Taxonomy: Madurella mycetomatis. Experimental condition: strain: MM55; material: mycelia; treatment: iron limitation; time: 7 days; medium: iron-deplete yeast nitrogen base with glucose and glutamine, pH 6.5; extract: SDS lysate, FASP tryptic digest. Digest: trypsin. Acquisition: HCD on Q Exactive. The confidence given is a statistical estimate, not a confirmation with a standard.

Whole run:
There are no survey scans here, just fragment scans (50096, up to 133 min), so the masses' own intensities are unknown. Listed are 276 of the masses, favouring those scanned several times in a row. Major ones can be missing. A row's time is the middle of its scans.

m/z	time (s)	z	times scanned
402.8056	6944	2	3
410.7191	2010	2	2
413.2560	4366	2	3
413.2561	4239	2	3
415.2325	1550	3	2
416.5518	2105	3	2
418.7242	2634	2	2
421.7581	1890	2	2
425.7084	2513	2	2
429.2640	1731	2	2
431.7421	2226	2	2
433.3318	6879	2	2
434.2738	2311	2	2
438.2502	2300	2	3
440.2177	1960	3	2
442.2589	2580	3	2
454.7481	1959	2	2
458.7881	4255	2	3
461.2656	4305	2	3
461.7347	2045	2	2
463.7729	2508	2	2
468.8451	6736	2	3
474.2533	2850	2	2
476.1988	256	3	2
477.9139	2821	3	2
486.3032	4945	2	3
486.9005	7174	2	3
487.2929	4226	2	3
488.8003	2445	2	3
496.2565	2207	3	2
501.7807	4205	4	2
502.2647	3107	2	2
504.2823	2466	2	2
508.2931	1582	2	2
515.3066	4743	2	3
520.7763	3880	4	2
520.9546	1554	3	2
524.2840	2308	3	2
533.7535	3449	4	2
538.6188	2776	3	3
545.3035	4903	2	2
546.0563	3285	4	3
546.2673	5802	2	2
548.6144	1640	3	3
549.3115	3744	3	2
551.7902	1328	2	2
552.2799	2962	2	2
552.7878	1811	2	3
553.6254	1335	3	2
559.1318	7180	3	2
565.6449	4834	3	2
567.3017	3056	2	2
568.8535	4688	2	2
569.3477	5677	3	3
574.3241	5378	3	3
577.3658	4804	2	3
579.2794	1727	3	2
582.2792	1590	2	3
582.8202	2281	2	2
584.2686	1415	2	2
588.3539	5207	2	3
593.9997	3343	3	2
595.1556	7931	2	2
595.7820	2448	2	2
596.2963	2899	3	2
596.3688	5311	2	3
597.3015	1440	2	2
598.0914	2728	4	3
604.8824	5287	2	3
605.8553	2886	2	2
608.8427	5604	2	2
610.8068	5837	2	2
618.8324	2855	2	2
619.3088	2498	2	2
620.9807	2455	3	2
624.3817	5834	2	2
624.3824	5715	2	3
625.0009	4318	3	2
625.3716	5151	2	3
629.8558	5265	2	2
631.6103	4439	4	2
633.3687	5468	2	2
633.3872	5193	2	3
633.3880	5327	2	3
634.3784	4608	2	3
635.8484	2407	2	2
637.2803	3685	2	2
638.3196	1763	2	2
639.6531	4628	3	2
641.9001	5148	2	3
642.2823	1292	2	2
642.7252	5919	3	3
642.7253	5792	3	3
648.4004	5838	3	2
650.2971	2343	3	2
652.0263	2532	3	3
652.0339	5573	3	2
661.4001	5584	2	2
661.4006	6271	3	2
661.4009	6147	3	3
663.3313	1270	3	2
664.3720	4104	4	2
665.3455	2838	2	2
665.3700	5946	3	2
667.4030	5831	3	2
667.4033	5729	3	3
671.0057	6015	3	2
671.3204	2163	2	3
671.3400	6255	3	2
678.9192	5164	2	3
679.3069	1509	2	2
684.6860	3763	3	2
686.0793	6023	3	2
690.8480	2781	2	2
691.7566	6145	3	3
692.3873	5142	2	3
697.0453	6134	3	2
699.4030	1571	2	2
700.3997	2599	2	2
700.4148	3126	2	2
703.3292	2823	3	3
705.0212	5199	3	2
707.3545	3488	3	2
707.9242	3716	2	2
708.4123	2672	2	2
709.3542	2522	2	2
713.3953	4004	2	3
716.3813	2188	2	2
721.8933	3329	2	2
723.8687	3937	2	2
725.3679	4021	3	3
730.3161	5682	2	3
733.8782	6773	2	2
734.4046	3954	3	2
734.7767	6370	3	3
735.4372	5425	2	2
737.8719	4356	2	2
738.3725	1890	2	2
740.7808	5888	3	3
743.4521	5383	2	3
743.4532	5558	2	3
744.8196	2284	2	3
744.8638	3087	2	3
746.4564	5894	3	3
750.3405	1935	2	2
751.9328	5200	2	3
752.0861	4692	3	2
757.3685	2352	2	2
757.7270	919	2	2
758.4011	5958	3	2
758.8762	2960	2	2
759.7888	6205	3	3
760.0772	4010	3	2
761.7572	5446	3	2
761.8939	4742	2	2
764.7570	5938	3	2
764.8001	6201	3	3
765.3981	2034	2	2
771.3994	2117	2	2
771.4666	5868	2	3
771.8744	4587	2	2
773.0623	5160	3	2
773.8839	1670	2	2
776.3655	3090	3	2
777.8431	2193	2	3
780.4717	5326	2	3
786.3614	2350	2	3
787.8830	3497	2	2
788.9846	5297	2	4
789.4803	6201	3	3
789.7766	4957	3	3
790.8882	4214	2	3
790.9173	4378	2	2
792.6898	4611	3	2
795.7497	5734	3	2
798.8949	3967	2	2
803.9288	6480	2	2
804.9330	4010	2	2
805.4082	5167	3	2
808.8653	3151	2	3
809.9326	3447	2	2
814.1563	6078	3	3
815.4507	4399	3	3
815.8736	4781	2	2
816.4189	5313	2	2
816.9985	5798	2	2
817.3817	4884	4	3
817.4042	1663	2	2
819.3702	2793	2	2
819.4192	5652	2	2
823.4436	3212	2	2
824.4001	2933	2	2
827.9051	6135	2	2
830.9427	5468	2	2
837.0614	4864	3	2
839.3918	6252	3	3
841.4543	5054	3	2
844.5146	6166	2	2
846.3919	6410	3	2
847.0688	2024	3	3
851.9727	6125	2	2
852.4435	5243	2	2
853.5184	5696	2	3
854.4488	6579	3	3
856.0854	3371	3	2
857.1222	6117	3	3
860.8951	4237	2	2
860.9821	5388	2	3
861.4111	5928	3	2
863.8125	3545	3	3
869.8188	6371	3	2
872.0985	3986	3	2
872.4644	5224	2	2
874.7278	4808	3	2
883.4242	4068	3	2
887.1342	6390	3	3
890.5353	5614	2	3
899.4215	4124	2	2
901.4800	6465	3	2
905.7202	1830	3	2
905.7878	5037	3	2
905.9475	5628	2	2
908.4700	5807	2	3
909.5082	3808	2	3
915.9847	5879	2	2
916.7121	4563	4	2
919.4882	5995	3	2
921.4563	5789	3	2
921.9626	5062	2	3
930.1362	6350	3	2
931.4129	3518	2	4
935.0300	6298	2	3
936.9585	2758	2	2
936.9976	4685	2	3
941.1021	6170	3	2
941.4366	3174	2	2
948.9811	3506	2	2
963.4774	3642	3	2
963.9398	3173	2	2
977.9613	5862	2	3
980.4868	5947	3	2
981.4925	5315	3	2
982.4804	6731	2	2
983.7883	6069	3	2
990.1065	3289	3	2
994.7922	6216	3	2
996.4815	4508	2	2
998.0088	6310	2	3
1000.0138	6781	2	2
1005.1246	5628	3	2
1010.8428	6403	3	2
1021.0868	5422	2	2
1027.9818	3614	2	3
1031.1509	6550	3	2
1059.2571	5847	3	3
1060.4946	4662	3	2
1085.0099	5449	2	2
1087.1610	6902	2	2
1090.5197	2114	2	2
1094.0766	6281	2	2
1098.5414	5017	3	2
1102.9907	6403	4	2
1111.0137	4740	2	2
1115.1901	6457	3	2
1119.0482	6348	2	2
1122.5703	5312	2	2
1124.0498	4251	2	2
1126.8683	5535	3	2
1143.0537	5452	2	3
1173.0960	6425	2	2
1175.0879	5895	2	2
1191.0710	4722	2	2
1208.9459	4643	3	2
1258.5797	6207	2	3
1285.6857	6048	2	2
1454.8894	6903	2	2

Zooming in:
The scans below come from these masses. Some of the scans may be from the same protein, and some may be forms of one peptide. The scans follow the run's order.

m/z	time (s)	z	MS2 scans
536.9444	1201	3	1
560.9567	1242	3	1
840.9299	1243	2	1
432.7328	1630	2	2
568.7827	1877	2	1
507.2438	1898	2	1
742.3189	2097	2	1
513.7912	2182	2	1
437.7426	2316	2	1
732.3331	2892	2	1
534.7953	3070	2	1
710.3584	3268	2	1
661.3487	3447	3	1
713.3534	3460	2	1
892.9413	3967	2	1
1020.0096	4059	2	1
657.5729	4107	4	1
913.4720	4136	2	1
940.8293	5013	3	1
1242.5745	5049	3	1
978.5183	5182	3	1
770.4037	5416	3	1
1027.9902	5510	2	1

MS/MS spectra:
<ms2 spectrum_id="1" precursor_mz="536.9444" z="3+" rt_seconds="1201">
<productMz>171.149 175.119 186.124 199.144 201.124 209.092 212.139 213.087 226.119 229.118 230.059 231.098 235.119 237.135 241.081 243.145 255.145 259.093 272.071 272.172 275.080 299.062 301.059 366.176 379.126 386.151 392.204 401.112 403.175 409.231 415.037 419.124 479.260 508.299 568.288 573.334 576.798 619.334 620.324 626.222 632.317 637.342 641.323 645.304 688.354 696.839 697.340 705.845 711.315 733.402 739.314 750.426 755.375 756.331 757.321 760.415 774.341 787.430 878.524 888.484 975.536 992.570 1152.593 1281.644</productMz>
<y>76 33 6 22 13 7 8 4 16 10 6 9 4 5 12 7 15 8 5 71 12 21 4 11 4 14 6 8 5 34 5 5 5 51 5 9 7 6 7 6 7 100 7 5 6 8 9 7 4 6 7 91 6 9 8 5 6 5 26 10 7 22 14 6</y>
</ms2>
Fragment matches: 175.119 (y1 +R), 272.172 (y2 +P), 409.231 (y3 +H), 508.299 (y4 +V), 637.342 (y5 +E), 750.426 (y6 +I), 878.524 (y7 +K), 992.570 (y8 +N), 1152.593 (y9 +C[Carbamidomethyl]), 576.798 (y9²⁺), 1281.644 (y10 +E), 641.323 (y10²⁺), 705.845 (y11²⁺ +E), 755.375 (y12²⁺ +V), 199.144 (b2 +VV), 255.145 (y2-NH3), 392.204 (y3-NH3), 619.334 (y5-H2O), 733.402 (y6-NH3), 975.536 (y8-NH3), 568.288 (y9-NH3²⁺), 632.317 (y10-H2O²⁺), 696.839 (y11-H2O²⁺), 171.149 (a2), 201.124 (int(VE-CO)), 229.118 (int(VE)), 231.098 (int(EE-CO)), 235.119 (int(HP)), 237.135 (int(VH)), 241.081 (int(EE-H2O)), 243.145 (int(NK)), 259.093 (int(EE)), 275.080 (int(C[Carbamidomethyl]N)), 366.176 (int(EVH)), 401.112 (int(EEC[Carbamidomethyl]-H2O)), 403.175 (int(C[Carbamidomethyl]NK)), 419.124 (int(EEC[Carbamidomethyl])), 479.260 (int(IEVH)), 697.340 (y11-H2O²⁺ iso1)
Shortlist: {"VVEEC[Carbamidomethyl]NKIEVHPR": "99%"}
From: 2-isopropylmalate synthase (MMYC01_210657, A0A175VP16)

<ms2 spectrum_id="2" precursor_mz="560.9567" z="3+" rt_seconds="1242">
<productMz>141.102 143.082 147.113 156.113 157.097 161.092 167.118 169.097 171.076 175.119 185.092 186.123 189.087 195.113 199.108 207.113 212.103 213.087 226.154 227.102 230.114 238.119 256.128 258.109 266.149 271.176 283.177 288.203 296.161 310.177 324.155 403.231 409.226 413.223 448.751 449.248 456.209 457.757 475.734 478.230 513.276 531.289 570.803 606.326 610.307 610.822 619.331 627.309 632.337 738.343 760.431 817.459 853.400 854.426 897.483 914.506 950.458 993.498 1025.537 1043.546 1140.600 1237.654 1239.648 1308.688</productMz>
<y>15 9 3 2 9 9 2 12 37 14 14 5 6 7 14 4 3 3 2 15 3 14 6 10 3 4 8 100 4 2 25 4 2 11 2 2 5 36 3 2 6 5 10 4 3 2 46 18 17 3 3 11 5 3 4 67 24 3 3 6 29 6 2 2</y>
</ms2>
Fragment matches: 175.119 (y1 +R), 288.203 (y2 +I), 403.231 (y3 +D), 531.289 (y4 +Q), 266.149 (y4²⁺), 632.337 (y5 +T), 760.431 (y6 +K), 817.459 (y7 +G), 409.226 (y7²⁺), 914.506 (y8 +P), 457.757 (y8²⁺), 1043.546 (y9 +E), 1140.600 (y10 +P), 570.803 (y10²⁺), 1237.654 (y11 +P), 619.331 (y11²⁺), 1308.688 (y12 +A), 189.087 (b2 +ST), 271.176 (y2-NH3), 513.276 (y4-H2O), 897.483 (y8-NH3), 448.751 (y8-H2O²⁺), 449.248 (y8-NH3²⁺), 1025.537 (y9-H2O), 610.822 (y11-NH3²⁺), 171.076 (b2-H2O), 258.109 (b3-H2O), 161.092 (a2), 141.102 (int(PA-CO)), 157.097 (int(SP-CO)), 167.118 (int(PP-CO)), 169.097 (int(PA)), 185.092 (int(SP)), 186.123 (int(GK)), 195.113 (int(PP)), 199.108 (int(PE-CO)), 212.103 (int(TQ-H2O)), 227.102 (int(PE)), 230.114 (int(TQ)), 238.119 (int(SPA-H2O)), 256.128 (int(SPA)), 283.177 (int(PGK)), 324.155 (int(PPE)), 478.230 (int(PPEPG)), 606.326 (int(PPEPGK)), 627.309 (int(PGKTQD))
Shortlist: {"STSPAPPEPGKTQDIR": "99%"}
From: 2-isopropylmalate synthase (MMYC01_210657, A0A175VP16)

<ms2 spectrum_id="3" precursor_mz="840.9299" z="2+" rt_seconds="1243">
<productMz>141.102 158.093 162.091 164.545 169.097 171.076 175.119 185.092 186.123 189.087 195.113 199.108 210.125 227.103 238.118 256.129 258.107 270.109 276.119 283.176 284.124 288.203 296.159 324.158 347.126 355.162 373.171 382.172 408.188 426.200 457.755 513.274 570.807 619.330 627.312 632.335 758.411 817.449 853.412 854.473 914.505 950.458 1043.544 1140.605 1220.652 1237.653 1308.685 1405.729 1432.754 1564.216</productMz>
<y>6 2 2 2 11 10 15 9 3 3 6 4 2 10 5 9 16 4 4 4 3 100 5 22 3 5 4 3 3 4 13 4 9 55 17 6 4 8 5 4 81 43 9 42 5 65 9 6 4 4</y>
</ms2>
Same neutral mass as scan 2, at another charge and at about the same time. Recurring here: that scan's y8, y8²⁺, y9, y10, y10²⁺, y11, y11²⁺ and y12.
Fragment matches: 175.119 (y1 +R), 288.203 (y2 +I), 632.335 (y5 +TQD), 817.449 (y7 +GK), 914.505 (y8 +P), 457.755 (y8²⁺), 1043.544 (y9 +E), 1140.605 (y10 +P), 570.807 (y10²⁺), 1237.653 (y11 +P), 619.330 (y11²⁺), 1308.685 (y12 +A), 1405.729 (y13 +P), 189.087 (b2 +ST), 276.119 (b3 +S), 373.171 (b4 +P), 158.093 (y1-NH3), 513.274 (y4-H2O), 171.076 (b2-H2O), 258.107 (b3-H2O), 355.162 (b4-H2O), 426.200 (b5-H2O), 141.102 (int(PA-CO)), 169.097 (int(PA)), 185.092 (int(SP)), 186.123 (int(GK)), 195.113 (int(PP)), 199.108 (int(PE-CO)), 227.103 (int(PE)), 238.118 (int(SPA-H2O)), 256.129 (int(SPA)), 283.176 (int(PGK)), 284.124 (int(EPG)), 627.312 (int(PGKTQD))
Shortlist: {"STSPAPPEPGKTQDIR": "99%"}
From: 2-isopropylmalate synthase (MMYC01_210657, A0A175VP16)

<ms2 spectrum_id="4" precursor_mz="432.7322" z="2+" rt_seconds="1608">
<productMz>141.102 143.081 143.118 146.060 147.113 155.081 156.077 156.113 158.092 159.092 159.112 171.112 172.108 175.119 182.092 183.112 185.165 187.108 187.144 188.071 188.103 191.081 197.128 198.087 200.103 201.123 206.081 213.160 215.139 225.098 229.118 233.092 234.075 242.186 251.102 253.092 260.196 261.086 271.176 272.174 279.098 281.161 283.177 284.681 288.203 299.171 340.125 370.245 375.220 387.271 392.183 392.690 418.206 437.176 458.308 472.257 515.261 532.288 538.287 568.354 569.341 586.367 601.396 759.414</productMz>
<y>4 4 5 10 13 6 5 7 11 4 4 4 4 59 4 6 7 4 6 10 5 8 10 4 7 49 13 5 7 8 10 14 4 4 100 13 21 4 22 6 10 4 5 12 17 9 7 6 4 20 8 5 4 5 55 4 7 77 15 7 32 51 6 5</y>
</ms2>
Fragment matches: 175.119 (y1 +R), 288.203 (y2 +I), 387.271 (y3 +V), 458.308 (y4 +A), 586.367 (y5 +Q), 375.220 (y6²⁺ +Y), 279.098 (b2 +DY), 158.092 (y1-NH3), 271.176 (y2-NH3), 370.245 (y3-NH3), 569.341 (y5-NH3), 261.086 (b2-H2O), 251.102 (a2), 143.118 (int(AV-CO)), 171.112 (int(AV)), 172.108 (int(QA-CO)), 185.165 (int(VI-CO)), 200.103 (int(QA)), 213.160 (int(VI)), 299.171 (int(QAV))
Shortlist: {"DYQAVIR": "99%"}
From: 2-isopropylmalate synthase (MMYC01_210657, A0A175VP16)

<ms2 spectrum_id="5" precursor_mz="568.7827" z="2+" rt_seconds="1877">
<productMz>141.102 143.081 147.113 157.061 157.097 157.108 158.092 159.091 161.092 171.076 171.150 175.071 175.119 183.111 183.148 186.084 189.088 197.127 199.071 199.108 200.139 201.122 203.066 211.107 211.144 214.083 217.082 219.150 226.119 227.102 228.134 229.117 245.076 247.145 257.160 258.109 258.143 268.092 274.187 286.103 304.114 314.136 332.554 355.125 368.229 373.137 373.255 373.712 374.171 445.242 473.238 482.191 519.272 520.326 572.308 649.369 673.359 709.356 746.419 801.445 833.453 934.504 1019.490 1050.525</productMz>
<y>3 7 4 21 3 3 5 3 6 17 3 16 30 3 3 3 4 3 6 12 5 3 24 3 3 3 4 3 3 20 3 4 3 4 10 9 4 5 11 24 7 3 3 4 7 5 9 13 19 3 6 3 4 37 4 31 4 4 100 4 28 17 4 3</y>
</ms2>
Fragment matches: 175.119 (y1 +R), 274.187 (y2 +V), 373.255 (y3 +V), 520.326 (y4 +F), 649.369 (y5 +E), 746.419 (y6 +P), 373.712 (y6²⁺), 833.453 (y7 +S), 934.504 (y8 +T), 203.066 (b2 +SD), 304.114 (b3 +T), 157.108 (y1-H2O), 158.092 (y1-NH3), 257.160 (y2-NH3), 286.103 (b3-H2O), 373.137 (b4-H2O), 175.071 (a2), 161.092 (int(TS-CO)), 171.076 (int(TS-H2O)), 189.088 (int(TS)), 199.071 (int(DT-H2O)), 199.108 (int(PE-CO)), 217.082 (int(DT)), 219.150 (int(FV-CO)), 227.102 (int(PE)), 247.145 (int(FV)), 314.136 (int(SPE)), 374.171 (int(PEF)), 473.238 (int(PEFV)), 572.308 (int(PEFVV))
Shortlist: {"SDTSPEFVVR": "99%"}
From: 2-isopropylmalate synthase (MMYC01_210657, A0A175VP16)

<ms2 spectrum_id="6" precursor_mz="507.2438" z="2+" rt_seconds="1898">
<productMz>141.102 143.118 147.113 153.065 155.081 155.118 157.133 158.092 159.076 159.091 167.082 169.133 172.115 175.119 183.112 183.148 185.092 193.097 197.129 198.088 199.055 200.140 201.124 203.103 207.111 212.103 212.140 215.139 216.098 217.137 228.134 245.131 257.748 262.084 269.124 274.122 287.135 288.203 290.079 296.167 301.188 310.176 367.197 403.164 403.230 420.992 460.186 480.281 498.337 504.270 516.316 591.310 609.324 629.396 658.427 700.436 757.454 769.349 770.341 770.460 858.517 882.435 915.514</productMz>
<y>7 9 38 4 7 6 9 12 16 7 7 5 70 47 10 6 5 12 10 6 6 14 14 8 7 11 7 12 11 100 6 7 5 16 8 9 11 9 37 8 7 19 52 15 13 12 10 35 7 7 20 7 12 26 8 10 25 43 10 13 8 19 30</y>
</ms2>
Fragment matches: 147.113 (y1 +K), 310.176 (y2 +Y), 367.197 (y3 +G), 480.281 (y4 +L), 609.324 (y5 +E), 769.349 (y6 +C[Carbamidomethyl]), 882.435 (y7 +L), 245.131 (b2 +ML), 591.310 (y5-H2O), 217.137 (a2), 403.164 (int(LC[Carbamidomethyl]E)), 460.186 (int(C[Carbamidomethyl]ELG))
Shortlist: {"MLC[Carbamidomethyl]ELGYK": "99%"}
From: 2-isopropylmalate synthase (MMYC01_210657, A0A175VP16)

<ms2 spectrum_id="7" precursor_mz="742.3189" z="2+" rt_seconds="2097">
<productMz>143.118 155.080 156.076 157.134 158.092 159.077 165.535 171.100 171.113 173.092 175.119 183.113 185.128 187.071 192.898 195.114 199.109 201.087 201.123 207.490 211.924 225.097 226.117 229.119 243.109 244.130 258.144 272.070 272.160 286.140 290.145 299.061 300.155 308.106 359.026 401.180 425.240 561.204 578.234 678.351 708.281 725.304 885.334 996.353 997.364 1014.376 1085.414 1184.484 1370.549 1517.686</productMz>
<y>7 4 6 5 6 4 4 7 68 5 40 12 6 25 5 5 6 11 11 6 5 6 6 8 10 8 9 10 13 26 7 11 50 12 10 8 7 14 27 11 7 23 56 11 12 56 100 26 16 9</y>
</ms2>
Fragment matches: 175.119 (y1 +R), 290.145 (y2 +D), 578.234 (y4 +C[Carbamidomethyl]Q), 725.304 (y5 +F), 885.334 (y6 +C[Carbamidomethyl]), 1014.376 (y7 +E), 1085.414 (y8 +A), 1184.484 (y9 +V), 1370.549 (y11 +GE), 171.113 (b2 +LG), 300.155 (b3 +E), 158.092 (y1-NH3), 401.180 (y3-NH3), 561.204 (y4-NH3), 708.281 (y5-NH3), 143.118 (a2), 272.160 (a3), 159.077 (int(GE-CO)), 173.092 (int(AE-CO)), 187.071 (int(GE)), 201.087 (int(AE)), 201.123 (int(EV-CO)), 229.119 (int(EV)), 286.140 (int(GEV)), 308.106 (int(C[Carbamidomethyl]F))
Shortlist: {"LGEVAEC[Carbamidomethyl]FC[Carbamidomethyl]QDR": "99%"}
From: Uncharacterized protein (MMYC01_209227, A0A175VTN8)

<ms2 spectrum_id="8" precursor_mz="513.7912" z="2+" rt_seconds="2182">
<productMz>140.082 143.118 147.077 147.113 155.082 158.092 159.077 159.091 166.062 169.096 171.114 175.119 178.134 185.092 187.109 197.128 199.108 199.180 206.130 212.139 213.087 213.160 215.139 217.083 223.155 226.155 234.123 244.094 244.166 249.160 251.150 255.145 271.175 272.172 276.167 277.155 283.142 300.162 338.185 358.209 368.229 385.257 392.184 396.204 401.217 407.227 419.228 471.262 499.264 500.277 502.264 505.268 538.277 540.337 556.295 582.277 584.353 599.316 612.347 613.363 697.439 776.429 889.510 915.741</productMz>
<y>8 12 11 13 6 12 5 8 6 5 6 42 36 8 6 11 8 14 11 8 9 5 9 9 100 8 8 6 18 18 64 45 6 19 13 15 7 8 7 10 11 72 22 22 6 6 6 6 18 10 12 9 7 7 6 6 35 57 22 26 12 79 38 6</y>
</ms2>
Fragment matches: 175.119 (y1 +R), 272.172 (y2 +P), 385.257 (y3 +L), 500.277 (y4 +D), 613.363 (y5 +L), 776.429 (y6 +Y), 889.510 (y7 +L), 251.150 (b2 +HL), 158.092 (y1-NH3), 255.145 (y2-NH3), 368.229 (y3-NH3), 396.204 (b3-H2O), 223.155 (a2), 249.160 (int(LY-CO)), 277.155 (int(LY)), 392.184 (int(YLD)), 505.268 (int(LYLD))
Shortlist: {"HLYLDLPR": "99%"}
From: 2-isopropylmalate synthase (MMYC01_210657, A0A175VP16)

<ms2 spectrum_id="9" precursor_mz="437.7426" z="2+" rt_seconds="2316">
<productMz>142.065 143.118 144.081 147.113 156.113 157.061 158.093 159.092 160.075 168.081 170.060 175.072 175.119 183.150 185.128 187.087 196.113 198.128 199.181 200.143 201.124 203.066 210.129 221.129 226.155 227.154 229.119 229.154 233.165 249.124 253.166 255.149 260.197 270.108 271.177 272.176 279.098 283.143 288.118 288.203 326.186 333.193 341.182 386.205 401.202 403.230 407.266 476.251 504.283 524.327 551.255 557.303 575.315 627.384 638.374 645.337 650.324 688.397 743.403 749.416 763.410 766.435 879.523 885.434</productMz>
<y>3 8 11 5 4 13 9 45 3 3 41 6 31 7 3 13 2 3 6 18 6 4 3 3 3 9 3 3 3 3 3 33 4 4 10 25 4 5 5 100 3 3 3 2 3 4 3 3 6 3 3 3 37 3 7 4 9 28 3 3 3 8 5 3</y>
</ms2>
Fragment matches: 175.119 (y1 +R), 288.203 (y2 +L), 403.230 (y3 +D), 504.283 (y4 +T), 575.315 (y5 +A), 688.397 (y6 +L), 158.093 (y1-NH3), 271.177 (y2-NH3), 386.205 (y3-NH3), 557.303 (y5-H2O), 272.176 (a2), 185.128 (int(LA)), 201.124 (int(DL-CO)), 229.119 (int(DL)), 270.108 (int(ATD-H2O)), 288.118 (int(ATD)), 401.202 (int(LATD)), 159.092 (immonium W)
Shortlist: {"WLATDLR": "99%"}
From: 2-isopropylmalate synthase (MMYC01_210657, A0A175VP16)

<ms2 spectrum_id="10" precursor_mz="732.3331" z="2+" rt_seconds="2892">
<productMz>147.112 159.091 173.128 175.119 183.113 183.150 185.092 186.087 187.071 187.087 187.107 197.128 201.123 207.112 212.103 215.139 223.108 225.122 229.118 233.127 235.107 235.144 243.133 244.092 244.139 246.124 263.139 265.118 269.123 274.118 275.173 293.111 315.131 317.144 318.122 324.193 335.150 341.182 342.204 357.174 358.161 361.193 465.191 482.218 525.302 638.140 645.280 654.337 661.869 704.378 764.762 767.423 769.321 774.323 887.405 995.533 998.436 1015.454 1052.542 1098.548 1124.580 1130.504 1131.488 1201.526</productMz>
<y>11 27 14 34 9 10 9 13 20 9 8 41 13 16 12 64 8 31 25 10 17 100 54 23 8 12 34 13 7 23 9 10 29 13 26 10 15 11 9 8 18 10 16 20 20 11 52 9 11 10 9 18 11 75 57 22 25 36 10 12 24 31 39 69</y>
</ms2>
Fragment matches: 175.119 (y1 +R), 335.150 (y2 +C[Carbamidomethyl]), 482.218 (y3 +F), 645.280 (y4 +Y), 774.323 (y5 +E), 887.405 (y6 +I), 1015.454 (y7 +Q), 1130.504 (y8 +D), 1201.526 (y9 +A), 263.139 (b2 +VY), 318.122 (y2-NH3), 465.191 (y3-NH3), 998.436 (y7-NH3), 235.144 (a2), 187.071 (int(AD)), 207.112 (int(YA-CO)), 215.139 (int(IE-CO)), 225.122 (int(IE-H2O)), 235.107 (int(YA)), 243.133 (int(IE)), 244.092 (int(DQ)), 265.118 (int(EY-CO)), 293.111 (int(EY)), 315.131 (int(ADQ)), 357.174 (int(DQI))
Shortlist: {"VYADQIEYFC[Carbamidomethyl]R": "99%"}
From: 2-isopropylmalate synthase (MMYC01_210657, A0A175VP16)

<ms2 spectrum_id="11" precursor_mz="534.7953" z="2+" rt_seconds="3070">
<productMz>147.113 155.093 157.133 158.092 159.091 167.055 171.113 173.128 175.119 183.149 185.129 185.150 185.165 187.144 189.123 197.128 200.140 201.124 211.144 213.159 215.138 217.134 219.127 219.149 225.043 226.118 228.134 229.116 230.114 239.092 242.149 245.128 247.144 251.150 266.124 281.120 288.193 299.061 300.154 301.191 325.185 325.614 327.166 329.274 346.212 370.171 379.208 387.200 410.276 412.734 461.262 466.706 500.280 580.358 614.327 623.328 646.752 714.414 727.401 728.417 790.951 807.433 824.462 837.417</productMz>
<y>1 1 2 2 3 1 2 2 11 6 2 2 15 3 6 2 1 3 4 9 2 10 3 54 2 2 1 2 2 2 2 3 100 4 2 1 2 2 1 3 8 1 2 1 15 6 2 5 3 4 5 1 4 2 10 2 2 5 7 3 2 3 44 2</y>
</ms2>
Fragment matches: 175.119 (y1 +R), 387.200 (y3 +PD), 500.280 (y4 +L), 614.327 (y5 +N), 824.462 (y7 +PL), 412.734 (y7²⁺), 461.262 (y8²⁺ +P), 245.128 (b2 +FP), 158.092 (y1-NH3), 370.171 (y3-NH3), 807.433 (y7-NH3), 217.134 (a2), 325.185 (int(PLN))
Shortlist: {"FPPLNLPDR": "99%"}
From: 2-isopropylmalate synthase (MMYC01_210657, A0A175VP16)

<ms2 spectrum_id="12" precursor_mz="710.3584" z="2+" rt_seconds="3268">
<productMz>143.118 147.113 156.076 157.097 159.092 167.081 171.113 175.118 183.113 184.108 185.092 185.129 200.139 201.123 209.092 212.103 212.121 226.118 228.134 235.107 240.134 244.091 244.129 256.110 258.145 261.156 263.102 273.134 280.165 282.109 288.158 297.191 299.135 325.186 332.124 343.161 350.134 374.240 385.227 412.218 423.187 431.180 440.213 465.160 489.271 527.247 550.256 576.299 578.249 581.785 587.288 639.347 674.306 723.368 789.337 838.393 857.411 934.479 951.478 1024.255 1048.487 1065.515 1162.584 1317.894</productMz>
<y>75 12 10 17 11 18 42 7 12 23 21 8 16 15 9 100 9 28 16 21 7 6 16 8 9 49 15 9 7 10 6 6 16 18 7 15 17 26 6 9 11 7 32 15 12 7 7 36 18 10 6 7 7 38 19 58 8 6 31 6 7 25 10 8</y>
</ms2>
Fragment matches: 147.113 (y1 +K), 261.156 (y2 +N), 374.240 (y3 +L), 489.271 (y4 +D), 576.299 (y5 +S), 723.368 (y6 +F), 838.393 (y7 +D), 951.478 (y8 +I), 1065.515 (y9 +N), 1162.584 (y10 +P), 581.785 (y10²⁺), 171.113 (b2 +GI), 258.145 (b3 +S), 244.129 (y2-NH3), 1048.487 (y9-NH3), 240.134 (b3-H2O), 143.118 (a2), 157.097 (int(SP-CO)), 167.081 (int(SP-H2O)), 183.113 (int(IS-H2O)), 184.108 (int(PN-CO)), 185.092 (int(SP)), 200.139 (int(NI-CO)), 201.123 (int(IS)), 212.103 (int(PN)), 228.134 (int(NI)), 235.107 (int(FS)), 263.102 (int(DF)), 299.135 (int(SPN)), 325.186 (int(PNI)), 332.124 (int(DFS-H2O)), 343.161 (int(NID)), 350.134 (int(DFS)), 412.218 (int(ISPN)), 440.213 (int(PNID)), 465.160 (int(DFSD))
Shortlist: {"GISPNIDFSDLNK": "99%"}
From: 2-isopropylmalate synthase (MMYC01_210657, A0A175VP16)

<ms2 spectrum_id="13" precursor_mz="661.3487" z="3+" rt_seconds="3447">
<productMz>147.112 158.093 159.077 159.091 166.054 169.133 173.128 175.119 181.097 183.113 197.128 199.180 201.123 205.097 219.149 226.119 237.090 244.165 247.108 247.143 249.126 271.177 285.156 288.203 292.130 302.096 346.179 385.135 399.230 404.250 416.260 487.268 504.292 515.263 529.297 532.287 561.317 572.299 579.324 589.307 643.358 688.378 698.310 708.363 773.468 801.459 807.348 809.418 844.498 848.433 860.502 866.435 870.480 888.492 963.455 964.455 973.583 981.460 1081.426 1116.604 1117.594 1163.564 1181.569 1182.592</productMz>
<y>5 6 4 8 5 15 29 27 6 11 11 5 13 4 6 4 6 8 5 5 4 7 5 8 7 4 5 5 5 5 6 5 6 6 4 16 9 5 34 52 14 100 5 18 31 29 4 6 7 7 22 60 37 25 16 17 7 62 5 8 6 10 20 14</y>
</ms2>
Fragment matches: 175.119 (y1 +R), 288.203 (y2 +L), 416.260 (y3 +Q), 579.324 (y4 +Y), 708.363 (y5 +E), 809.418 (y6 +T), 866.435 (y7 +G), 981.460 (y8 +D), 1181.569 (y10 +SI), 532.287 (b4), 589.307 (b5 +G), 688.378 (b6 +V), 801.459 (b7 +I), 888.492 (b8 +S), 1116.604 (b10 +ID), 158.093 (y1-NH3), 271.177 (y2-NH3), 399.230 (y3-NH3), 561.317 (y4-H2O), 848.433 (y7-H2O), 963.455 (y8-H2O), 1163.564 (y10-H2O), 515.263 (b4-NH3), 870.480 (b8-H2O), 504.292 (a4), 773.468 (a7), 860.502 (a8), 159.077 (int(GT)), 173.128 (int(IS-CO)), 183.113 (int(IS-H2O)), 201.123 (int(IS)), 219.149 (int(VF-CO)), 247.143 (int(VF)), 292.130 (int(YQ)), 964.455 (y8-H2O iso1)
Shortlist: {"RVFEGVISIDGTEYQLR": "99%"}
From: 2-isopropylmalate synthase (MMYC01_210657, A0A175VP16)

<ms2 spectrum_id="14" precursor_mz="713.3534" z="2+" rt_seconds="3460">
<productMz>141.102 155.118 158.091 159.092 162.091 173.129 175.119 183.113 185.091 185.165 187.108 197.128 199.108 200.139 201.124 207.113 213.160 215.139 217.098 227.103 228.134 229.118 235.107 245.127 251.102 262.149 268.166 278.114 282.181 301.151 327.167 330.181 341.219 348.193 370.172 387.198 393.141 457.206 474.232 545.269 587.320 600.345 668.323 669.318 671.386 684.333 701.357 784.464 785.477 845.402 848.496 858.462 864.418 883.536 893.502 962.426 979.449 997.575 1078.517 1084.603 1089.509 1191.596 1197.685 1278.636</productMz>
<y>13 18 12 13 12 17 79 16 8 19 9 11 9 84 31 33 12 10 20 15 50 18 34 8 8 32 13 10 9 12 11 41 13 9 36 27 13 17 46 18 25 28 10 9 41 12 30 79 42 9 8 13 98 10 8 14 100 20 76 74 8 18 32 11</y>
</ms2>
Fragment matches: 175.119 (y1 +R), 387.198 (y3 +PD), 474.232 (y4 +S), 587.320 (y5 +I), 701.357 (y6 +N), 864.418 (y7 +Y), 979.449 (y8 +D), 1078.517 (y9 +V), 1191.596 (y10 +I), 1278.636 (y11 +S), 235.107 (b2 +FS), 348.193 (b3 +I), 158.091 (y1-NH3), 370.172 (y3-NH3), 457.206 (y4-NH3), 684.333 (y6-NH3), 962.426 (y8-NH3), 217.098 (b2-H2O), 330.181 (b3-H2O), 207.113 (a2), 173.129 (int(SI-CO)), 183.113 (int(SI-H2O)), 185.091 (int(SP)), 185.165 (int(IV-CO)), 200.139 (int(NI-CO)), 201.124 (int(SI)), 213.160 (int(IV)), 228.134 (int(NI)), 278.114 (int(YN)), 393.141 (int(DYN))
Shortlist: {"FSIVDYNISPDR": "99%"}
From: 2-isopropylmalate synthase (MMYC01_210657, A0A175VP16)

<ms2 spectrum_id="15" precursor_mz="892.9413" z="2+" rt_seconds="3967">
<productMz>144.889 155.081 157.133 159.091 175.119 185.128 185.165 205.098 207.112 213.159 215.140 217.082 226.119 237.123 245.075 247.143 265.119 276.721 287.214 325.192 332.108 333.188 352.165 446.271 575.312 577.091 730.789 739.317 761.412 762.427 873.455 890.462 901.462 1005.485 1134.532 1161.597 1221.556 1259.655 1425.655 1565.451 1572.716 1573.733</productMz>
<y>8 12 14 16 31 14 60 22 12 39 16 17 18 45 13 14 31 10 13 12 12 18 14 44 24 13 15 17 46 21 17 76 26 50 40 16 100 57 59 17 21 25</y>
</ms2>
Fragment matches: 175.119 (y1 +R), 333.188 (y3 +AS), 446.271 (y4 +L), 575.312 (y5 +E), 761.412 (y7 +SV), 890.462 (y8 +E), 1005.485 (y9 +D), 1134.532 (y10 +E), 1221.556 (y11 +S), 1425.655 (y13 +GF), 1572.716 (y14 +F), 213.159 (b2 +IV), 185.165 (a2), 157.133 (int(LA-CO)), 185.128 (int(LA)), 205.098 (int(FG)), 217.082 (int(SE)), 245.075 (int(ED)), 247.143 (int(VF)), 332.108 (int(SED)), 352.165 (int(FGF))
Shortlist: {"IVFGFSEDESVELASR": "99%"}
From: 2-isopropylmalate synthase (MMYC01_210657, A0A175VP16)

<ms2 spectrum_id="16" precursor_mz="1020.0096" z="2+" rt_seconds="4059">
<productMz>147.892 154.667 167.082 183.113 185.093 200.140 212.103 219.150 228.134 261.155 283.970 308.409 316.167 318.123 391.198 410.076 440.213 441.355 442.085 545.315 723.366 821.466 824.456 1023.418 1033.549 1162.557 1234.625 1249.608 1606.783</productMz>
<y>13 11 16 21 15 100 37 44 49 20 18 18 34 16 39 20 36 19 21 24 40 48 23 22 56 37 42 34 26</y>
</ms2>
Fragment matches: 261.155 (y2 +NK), 723.366 (y6), 1162.557 (y10), 1249.608 (y11 +S), 228.134 (b2 +NL), 391.198 (b3 +Y), 200.140 (a2), 440.213 (int(PNID))
Shortlist: {"NLYTQGISPNIDFSDLNK": "90%"}
From: 2-isopropylmalate synthase (MMYC01_210657, A0A175VP16)

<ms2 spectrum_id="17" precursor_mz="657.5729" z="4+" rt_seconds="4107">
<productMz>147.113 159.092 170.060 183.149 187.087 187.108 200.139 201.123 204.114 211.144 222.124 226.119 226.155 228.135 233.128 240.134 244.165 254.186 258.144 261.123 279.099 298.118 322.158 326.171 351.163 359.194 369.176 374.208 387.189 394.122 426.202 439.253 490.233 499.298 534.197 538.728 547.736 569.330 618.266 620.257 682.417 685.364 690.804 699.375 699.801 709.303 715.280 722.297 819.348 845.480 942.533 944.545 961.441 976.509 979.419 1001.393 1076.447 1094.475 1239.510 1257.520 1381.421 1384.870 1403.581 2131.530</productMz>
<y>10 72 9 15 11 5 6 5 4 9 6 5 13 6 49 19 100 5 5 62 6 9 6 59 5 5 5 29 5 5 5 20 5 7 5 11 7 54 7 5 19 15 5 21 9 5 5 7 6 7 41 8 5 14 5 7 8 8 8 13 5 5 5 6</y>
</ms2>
Fragment matches: 147.113 (y1 +K), 244.165 (y2 +P), 359.194 (y3 +D), 569.330 (y5 +PL), 682.417 (y6 +L), 845.480 (y7 +Y), 942.533 (y8 +P), 258.144 (b2 +EK), 387.189 (b3 +E), 979.419 (b8), 1094.475 (b9 +D), 547.736 (b9²⁺), 1257.520 (b10 +Y), 722.297 (b11²⁺ +W), 226.155 (y2-H2O), 240.134 (b2-H2O), 369.176 (b3-H2O), 426.202 (b4-H2O), 961.441 (b8-H2O), 1076.447 (b9-H2O), 538.728 (b9-H2O²⁺), 1239.510 (b10-H2O), 620.257 (b10-H2O²⁺), 183.149 (int(IP-CO)), 211.144 (int(IP)), 233.128 (int(PY-CO)), 261.123 (int(PY)), 279.099 (int(YD)), 326.171 (int(PLD)), 374.208 (int(IPY)), 394.122 (int(YDD)), 439.253 (int(LPLD)), 699.375 (int(PYLPLD)), 159.092 (immonium W)
Shortlist: {"EKEGKEYDDYWQIPYLPLDPK isolated at M+1": "99%"}
From: 2-isopropylmalate synthase (MMYC01_210657, A0A175VP16)

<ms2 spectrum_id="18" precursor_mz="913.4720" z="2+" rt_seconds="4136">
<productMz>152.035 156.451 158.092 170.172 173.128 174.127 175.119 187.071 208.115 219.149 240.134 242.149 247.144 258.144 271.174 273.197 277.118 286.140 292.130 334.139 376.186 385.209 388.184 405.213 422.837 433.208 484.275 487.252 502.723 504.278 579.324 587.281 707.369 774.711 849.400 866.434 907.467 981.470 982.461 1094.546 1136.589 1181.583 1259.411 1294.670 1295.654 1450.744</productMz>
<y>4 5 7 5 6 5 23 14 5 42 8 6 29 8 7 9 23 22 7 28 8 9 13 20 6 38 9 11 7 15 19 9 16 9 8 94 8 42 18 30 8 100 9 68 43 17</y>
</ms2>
Compared with scan 13, this peptide measures about 156.09 Da lighter. The peaks in common include that scan's y1, y4, y7, y8 and y10. Shifted by that mass: scan 13's b4 to 376.186 (b3 here), b5 to 433.208 (b4 here).
Fragment matches: 175.119 (y1 +R), 579.324 (y4 +YQL), 866.434 (y7 +GTE), 981.470 (y8 +D), 1094.546 (y9 +I), 1181.583 (y10 +S), 1294.670 (y11 +I), 1450.744 (y13 +GV), 247.144 (b2 +VF), 376.186 (b3 +E), 433.208 (b4 +G), 158.092 (y1-NH3), 271.174 (y2-NH3), 219.149 (a2), 405.213 (a4), 187.071 (int(EG)), 242.149 (int(QL)), 277.118 (int(FE)), 286.140 (int(EGV)), 292.130 (int(YQ)), 334.139 (int(FEG))
Shortlist: {"VFEGVISIDGTEYQLR": "99%"}
From: 2-isopropylmalate synthase (MMYC01_210657, A0A175VP16)

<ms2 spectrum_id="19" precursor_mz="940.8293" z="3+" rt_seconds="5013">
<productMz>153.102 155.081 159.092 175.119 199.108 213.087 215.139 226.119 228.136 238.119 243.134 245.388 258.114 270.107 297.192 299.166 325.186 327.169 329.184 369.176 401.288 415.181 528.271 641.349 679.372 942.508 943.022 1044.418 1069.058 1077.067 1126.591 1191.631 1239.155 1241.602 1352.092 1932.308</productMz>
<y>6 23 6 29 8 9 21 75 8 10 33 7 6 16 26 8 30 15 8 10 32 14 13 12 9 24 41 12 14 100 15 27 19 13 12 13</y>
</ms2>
Fragment matches: 175.119 (y1 +R), 401.288 (y3 +LI), 679.372 (y11²⁺), 942.508 (y15²⁺), 1077.067 (y18²⁺ +PGD), 1126.591 (y19²⁺ +V), 1239.155 (y22²⁺ +PGA), 243.134 (b2 +IE), 215.139 (a2), 226.119 (int(PGA)), 228.136 (int(GAV)), 270.107 (int(PGD)), 325.186 (int(PGAV)), 327.169 (int(TPGA)), 369.176 (int(VPGD)), 159.092 (immonium W)
Shortlist: {"IETPGAVPGDVWLQVLSPC[Carbamidomethyl]REDLIR": "90%"}
From: 2-isopropylmalate synthase (MMYC01_210657, A0A175VP16)

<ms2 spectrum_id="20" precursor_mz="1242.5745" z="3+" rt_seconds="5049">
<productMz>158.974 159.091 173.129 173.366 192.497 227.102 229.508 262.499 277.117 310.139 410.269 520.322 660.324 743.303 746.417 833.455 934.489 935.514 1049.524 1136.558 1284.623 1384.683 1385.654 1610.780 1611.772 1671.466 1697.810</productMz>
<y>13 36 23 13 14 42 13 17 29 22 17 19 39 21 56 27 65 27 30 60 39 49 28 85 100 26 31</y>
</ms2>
Fragment matches: 520.322 (y4), 746.417 (y6 +PE), 833.455 (y7 +S), 934.489 (y8 +T), 1049.524 (y9 +D), 1136.558 (y10 +S), 1384.683 (y12 +TF), 1610.780 (y14 +PE), 1697.810 (y15 +S), 660.324 (b6), 173.129 (a2), 227.102 (int(PE)), 277.117 (int(FE)), 159.091 (immonium W), 1611.772 (y14 iso1)
Shortlist: {"SLTKDDPSQSGTEWAFEFSPETFSDTSPEFVVR isolated at M+2": "90%"}
From: 2-isopropylmalate synthase (MMYC01_210657, A0A175VP16)

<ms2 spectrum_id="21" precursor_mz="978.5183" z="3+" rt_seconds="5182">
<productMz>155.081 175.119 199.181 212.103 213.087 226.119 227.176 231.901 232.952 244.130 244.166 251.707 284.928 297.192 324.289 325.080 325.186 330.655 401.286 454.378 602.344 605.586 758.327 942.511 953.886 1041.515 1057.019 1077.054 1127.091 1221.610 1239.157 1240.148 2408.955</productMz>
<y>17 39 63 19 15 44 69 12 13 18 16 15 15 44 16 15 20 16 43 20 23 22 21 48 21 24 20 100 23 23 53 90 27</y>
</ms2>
Against scan 19, this peptide measures about 113.07 Da heavier. Recurring here: that scan's y1, y3, y15²⁺, y18²⁺ and y22²⁺.
Fragment matches: 175.119 (y1 +R), 401.286 (y3 +LI), 942.511 (y15²⁺), 1077.054 (y18²⁺ +PGD), 1239.157 (y22²⁺), 227.176 (b2 +LI), 1041.515 (y8-NH3), 199.181 (a2), 155.081 (int(PG)), 226.119 (int(PGA)), 325.186 (int(PGAV))
Shortlist: {"LIETPGAVPGDVWLQVLSPC[Carbamidomethyl]REDLIR": "60%"}
From: 2-isopropylmalate synthase (MMYC01_210657, A0A175VP16), if the peptide is right

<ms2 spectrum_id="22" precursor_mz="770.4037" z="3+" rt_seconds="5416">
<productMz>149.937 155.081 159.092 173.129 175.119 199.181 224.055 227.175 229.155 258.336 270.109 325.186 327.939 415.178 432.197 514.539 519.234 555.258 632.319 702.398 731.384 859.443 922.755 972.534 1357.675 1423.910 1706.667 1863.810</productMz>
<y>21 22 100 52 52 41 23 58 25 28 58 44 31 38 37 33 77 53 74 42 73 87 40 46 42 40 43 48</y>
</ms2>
Fragment matches: 175.119 (y1 +R), 432.197 (y3 +PC[Carbamidomethyl]), 519.234 (y4 +S), 632.319 (y5 +L), 731.384 (y6 +V), 859.443 (y7 +Q), 972.534 (y8 +L), 227.175 (b2 +LI), 415.178 (y3-NH3), 199.181 (a2), 155.081 (int(PG)), 270.109 (int(PGD)), 325.186 (int(PGAV)), 555.258 (int(PGDVW)), 159.092 (immonium W)
Shortlist: {"LIETPGAVPGDVWLQVLSPC[Carbamidomethyl]R isolated at M+2": "90%"}
From: 2-isopropylmalate synthase (MMYC01_210657, A0A175VP16)

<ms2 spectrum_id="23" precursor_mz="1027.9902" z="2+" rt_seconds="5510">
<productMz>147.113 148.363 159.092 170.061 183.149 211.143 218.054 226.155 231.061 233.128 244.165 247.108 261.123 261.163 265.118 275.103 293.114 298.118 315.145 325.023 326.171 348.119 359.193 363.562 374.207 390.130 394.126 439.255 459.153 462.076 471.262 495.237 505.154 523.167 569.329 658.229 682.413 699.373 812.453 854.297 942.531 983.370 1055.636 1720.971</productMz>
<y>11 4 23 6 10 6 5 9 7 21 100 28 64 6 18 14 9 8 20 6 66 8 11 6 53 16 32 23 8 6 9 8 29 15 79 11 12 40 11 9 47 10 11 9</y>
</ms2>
Fragment matches: 147.113 (y1 +K), 244.165 (y2 +P), 359.193 (y3 +D), 569.329 (y5 +PL), 682.413 (y6 +L), 942.531 (y8 +PY), 293.114 (b2 +EY), 523.167 (b4 +DD), 226.155 (y2-H2O), 275.103 (b2-H2O), 390.130 (b3-H2O), 505.154 (b4-H2O), 854.297 (b6-H2O), 265.118 (a2), 183.149 (int(IP-CO)), 211.143 (int(IP)), 231.061 (int(DD)), 233.128 (int(PY-CO)), 261.123 (int(PY)), 315.145 (int(WQ)), 326.171 (int(PLD)), 374.207 (int(IPY)), 394.126 (int(YDD)), 439.255 (int(LPLD)), 471.262 (int(PYLP)), 699.373 (int(PYLPLD)), 159.092 (immonium W)
Shortlist: {"EYDDYWQIPYLPLDPK": "99%"}
From: 2-isopropylmalate synthase (MMYC01_210657, A0A175VP16)

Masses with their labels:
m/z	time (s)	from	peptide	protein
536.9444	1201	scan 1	VVEEC[Carbamidomethyl]NKIEVHPR	2-isopropylmalate synthase (A0A175VP16)
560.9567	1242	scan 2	STSPAPPEPGKTQDIR	2-isopropylmalate synthase (A0A175VP16)
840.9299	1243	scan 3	STSPAPPEPGKTQDIR	2-isopropylmalate synthase (A0A175VP16)
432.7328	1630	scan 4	DYQAVIR	2-isopropylmalate synthase (A0A175VP16)
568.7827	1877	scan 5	SDTSPEFVVR	2-isopropylmalate synthase (A0A175VP16)
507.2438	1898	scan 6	MLC[Carbamidomethyl]ELGYK	2-isopropylmalate synthase (A0A175VP16)
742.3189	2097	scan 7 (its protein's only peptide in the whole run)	LGEVAEC[Carbamidomethyl]FC[Carbamidomethyl]QDR	Uncharacterized protein (A0A175VTN8) (rests on one peptide)
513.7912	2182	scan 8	HLYLDLPR	2-isopropylmalate synthase (A0A175VP16)
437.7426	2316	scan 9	WLATDLR	2-isopropylmalate synthase (A0A175VP16)
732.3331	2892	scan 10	VYADQIEYFC[Carbamidomethyl]R	2-isopropylmalate synthase (A0A175VP16)
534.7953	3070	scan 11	FPPLNLPDR	2-isopropylmalate synthase (A0A175VP16)
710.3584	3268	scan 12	GISPNIDFSDLNK	2-isopropylmalate synthase (A0A175VP16)
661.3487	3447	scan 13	RVFEGVISIDGTEYQLR	2-isopropylmalate synthase (A0A175VP16)
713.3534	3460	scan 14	FSIVDYNISPDR	2-isopropylmalate synthase (A0A175VP16)
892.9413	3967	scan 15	IVFGFSEDESVELASR	2-isopropylmalate synthase (A0A175VP16)
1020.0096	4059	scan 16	NLYTQGISPNIDFSDLNK	2-isopropylmalate synthase (A0A175VP16)
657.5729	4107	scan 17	EKEGKEYDDYWQIPYLPLDPK isolated at M+1	2-isopropylmalate synthase (A0A175VP16)
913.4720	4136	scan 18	VFEGVISIDGTEYQLR	2-isopropylmalate synthase (A0A175VP16)
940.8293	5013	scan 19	IETPGAVPGDVWLQVLSPC[Carbamidomethyl]REDLIR	2-isopropylmalate synthase (A0A175VP16)
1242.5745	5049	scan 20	SLTKDDPSQSGTEWAFEFSPETFSDTSPEFVVR isolated at M+2	2-isopropylmalate synthase (A0A175VP16)
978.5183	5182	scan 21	LIETPGAVPGDVWLQVLSPC[Carbamidomethyl]REDLIR (uncertain)	2-isopropylmalate synthase (A0A175VP16), if the peptide is right
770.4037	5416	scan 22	LIETPGAVPGDVWLQVLSPC[Carbamidomethyl]R isolated at M+2	2-isopropylmalate synthase (A0A175VP16)
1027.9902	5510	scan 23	EYDDYWQIPYLPLDPK	2-isopropylmalate synthase (A0A175VP16)

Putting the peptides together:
- Scans 1, 2, 3, 4, 5, 6, 8, 9, 10, 11, 12, 13, 14, 15, 16, 17, 18, 19, 20, 22 and 23: 20 peptides of 2-isopropylmalate synthase (MMYC01_210657, A0A175VP16). These scans cover residues 14-22, 35-41, 62-69, 89-114, 141-156, 163-195, 227-237, 295-312, 316-328, 356-376, 381-387, 404-411, 453-480 and 484-500 of its 616 residues. Scan 21 may belong here too.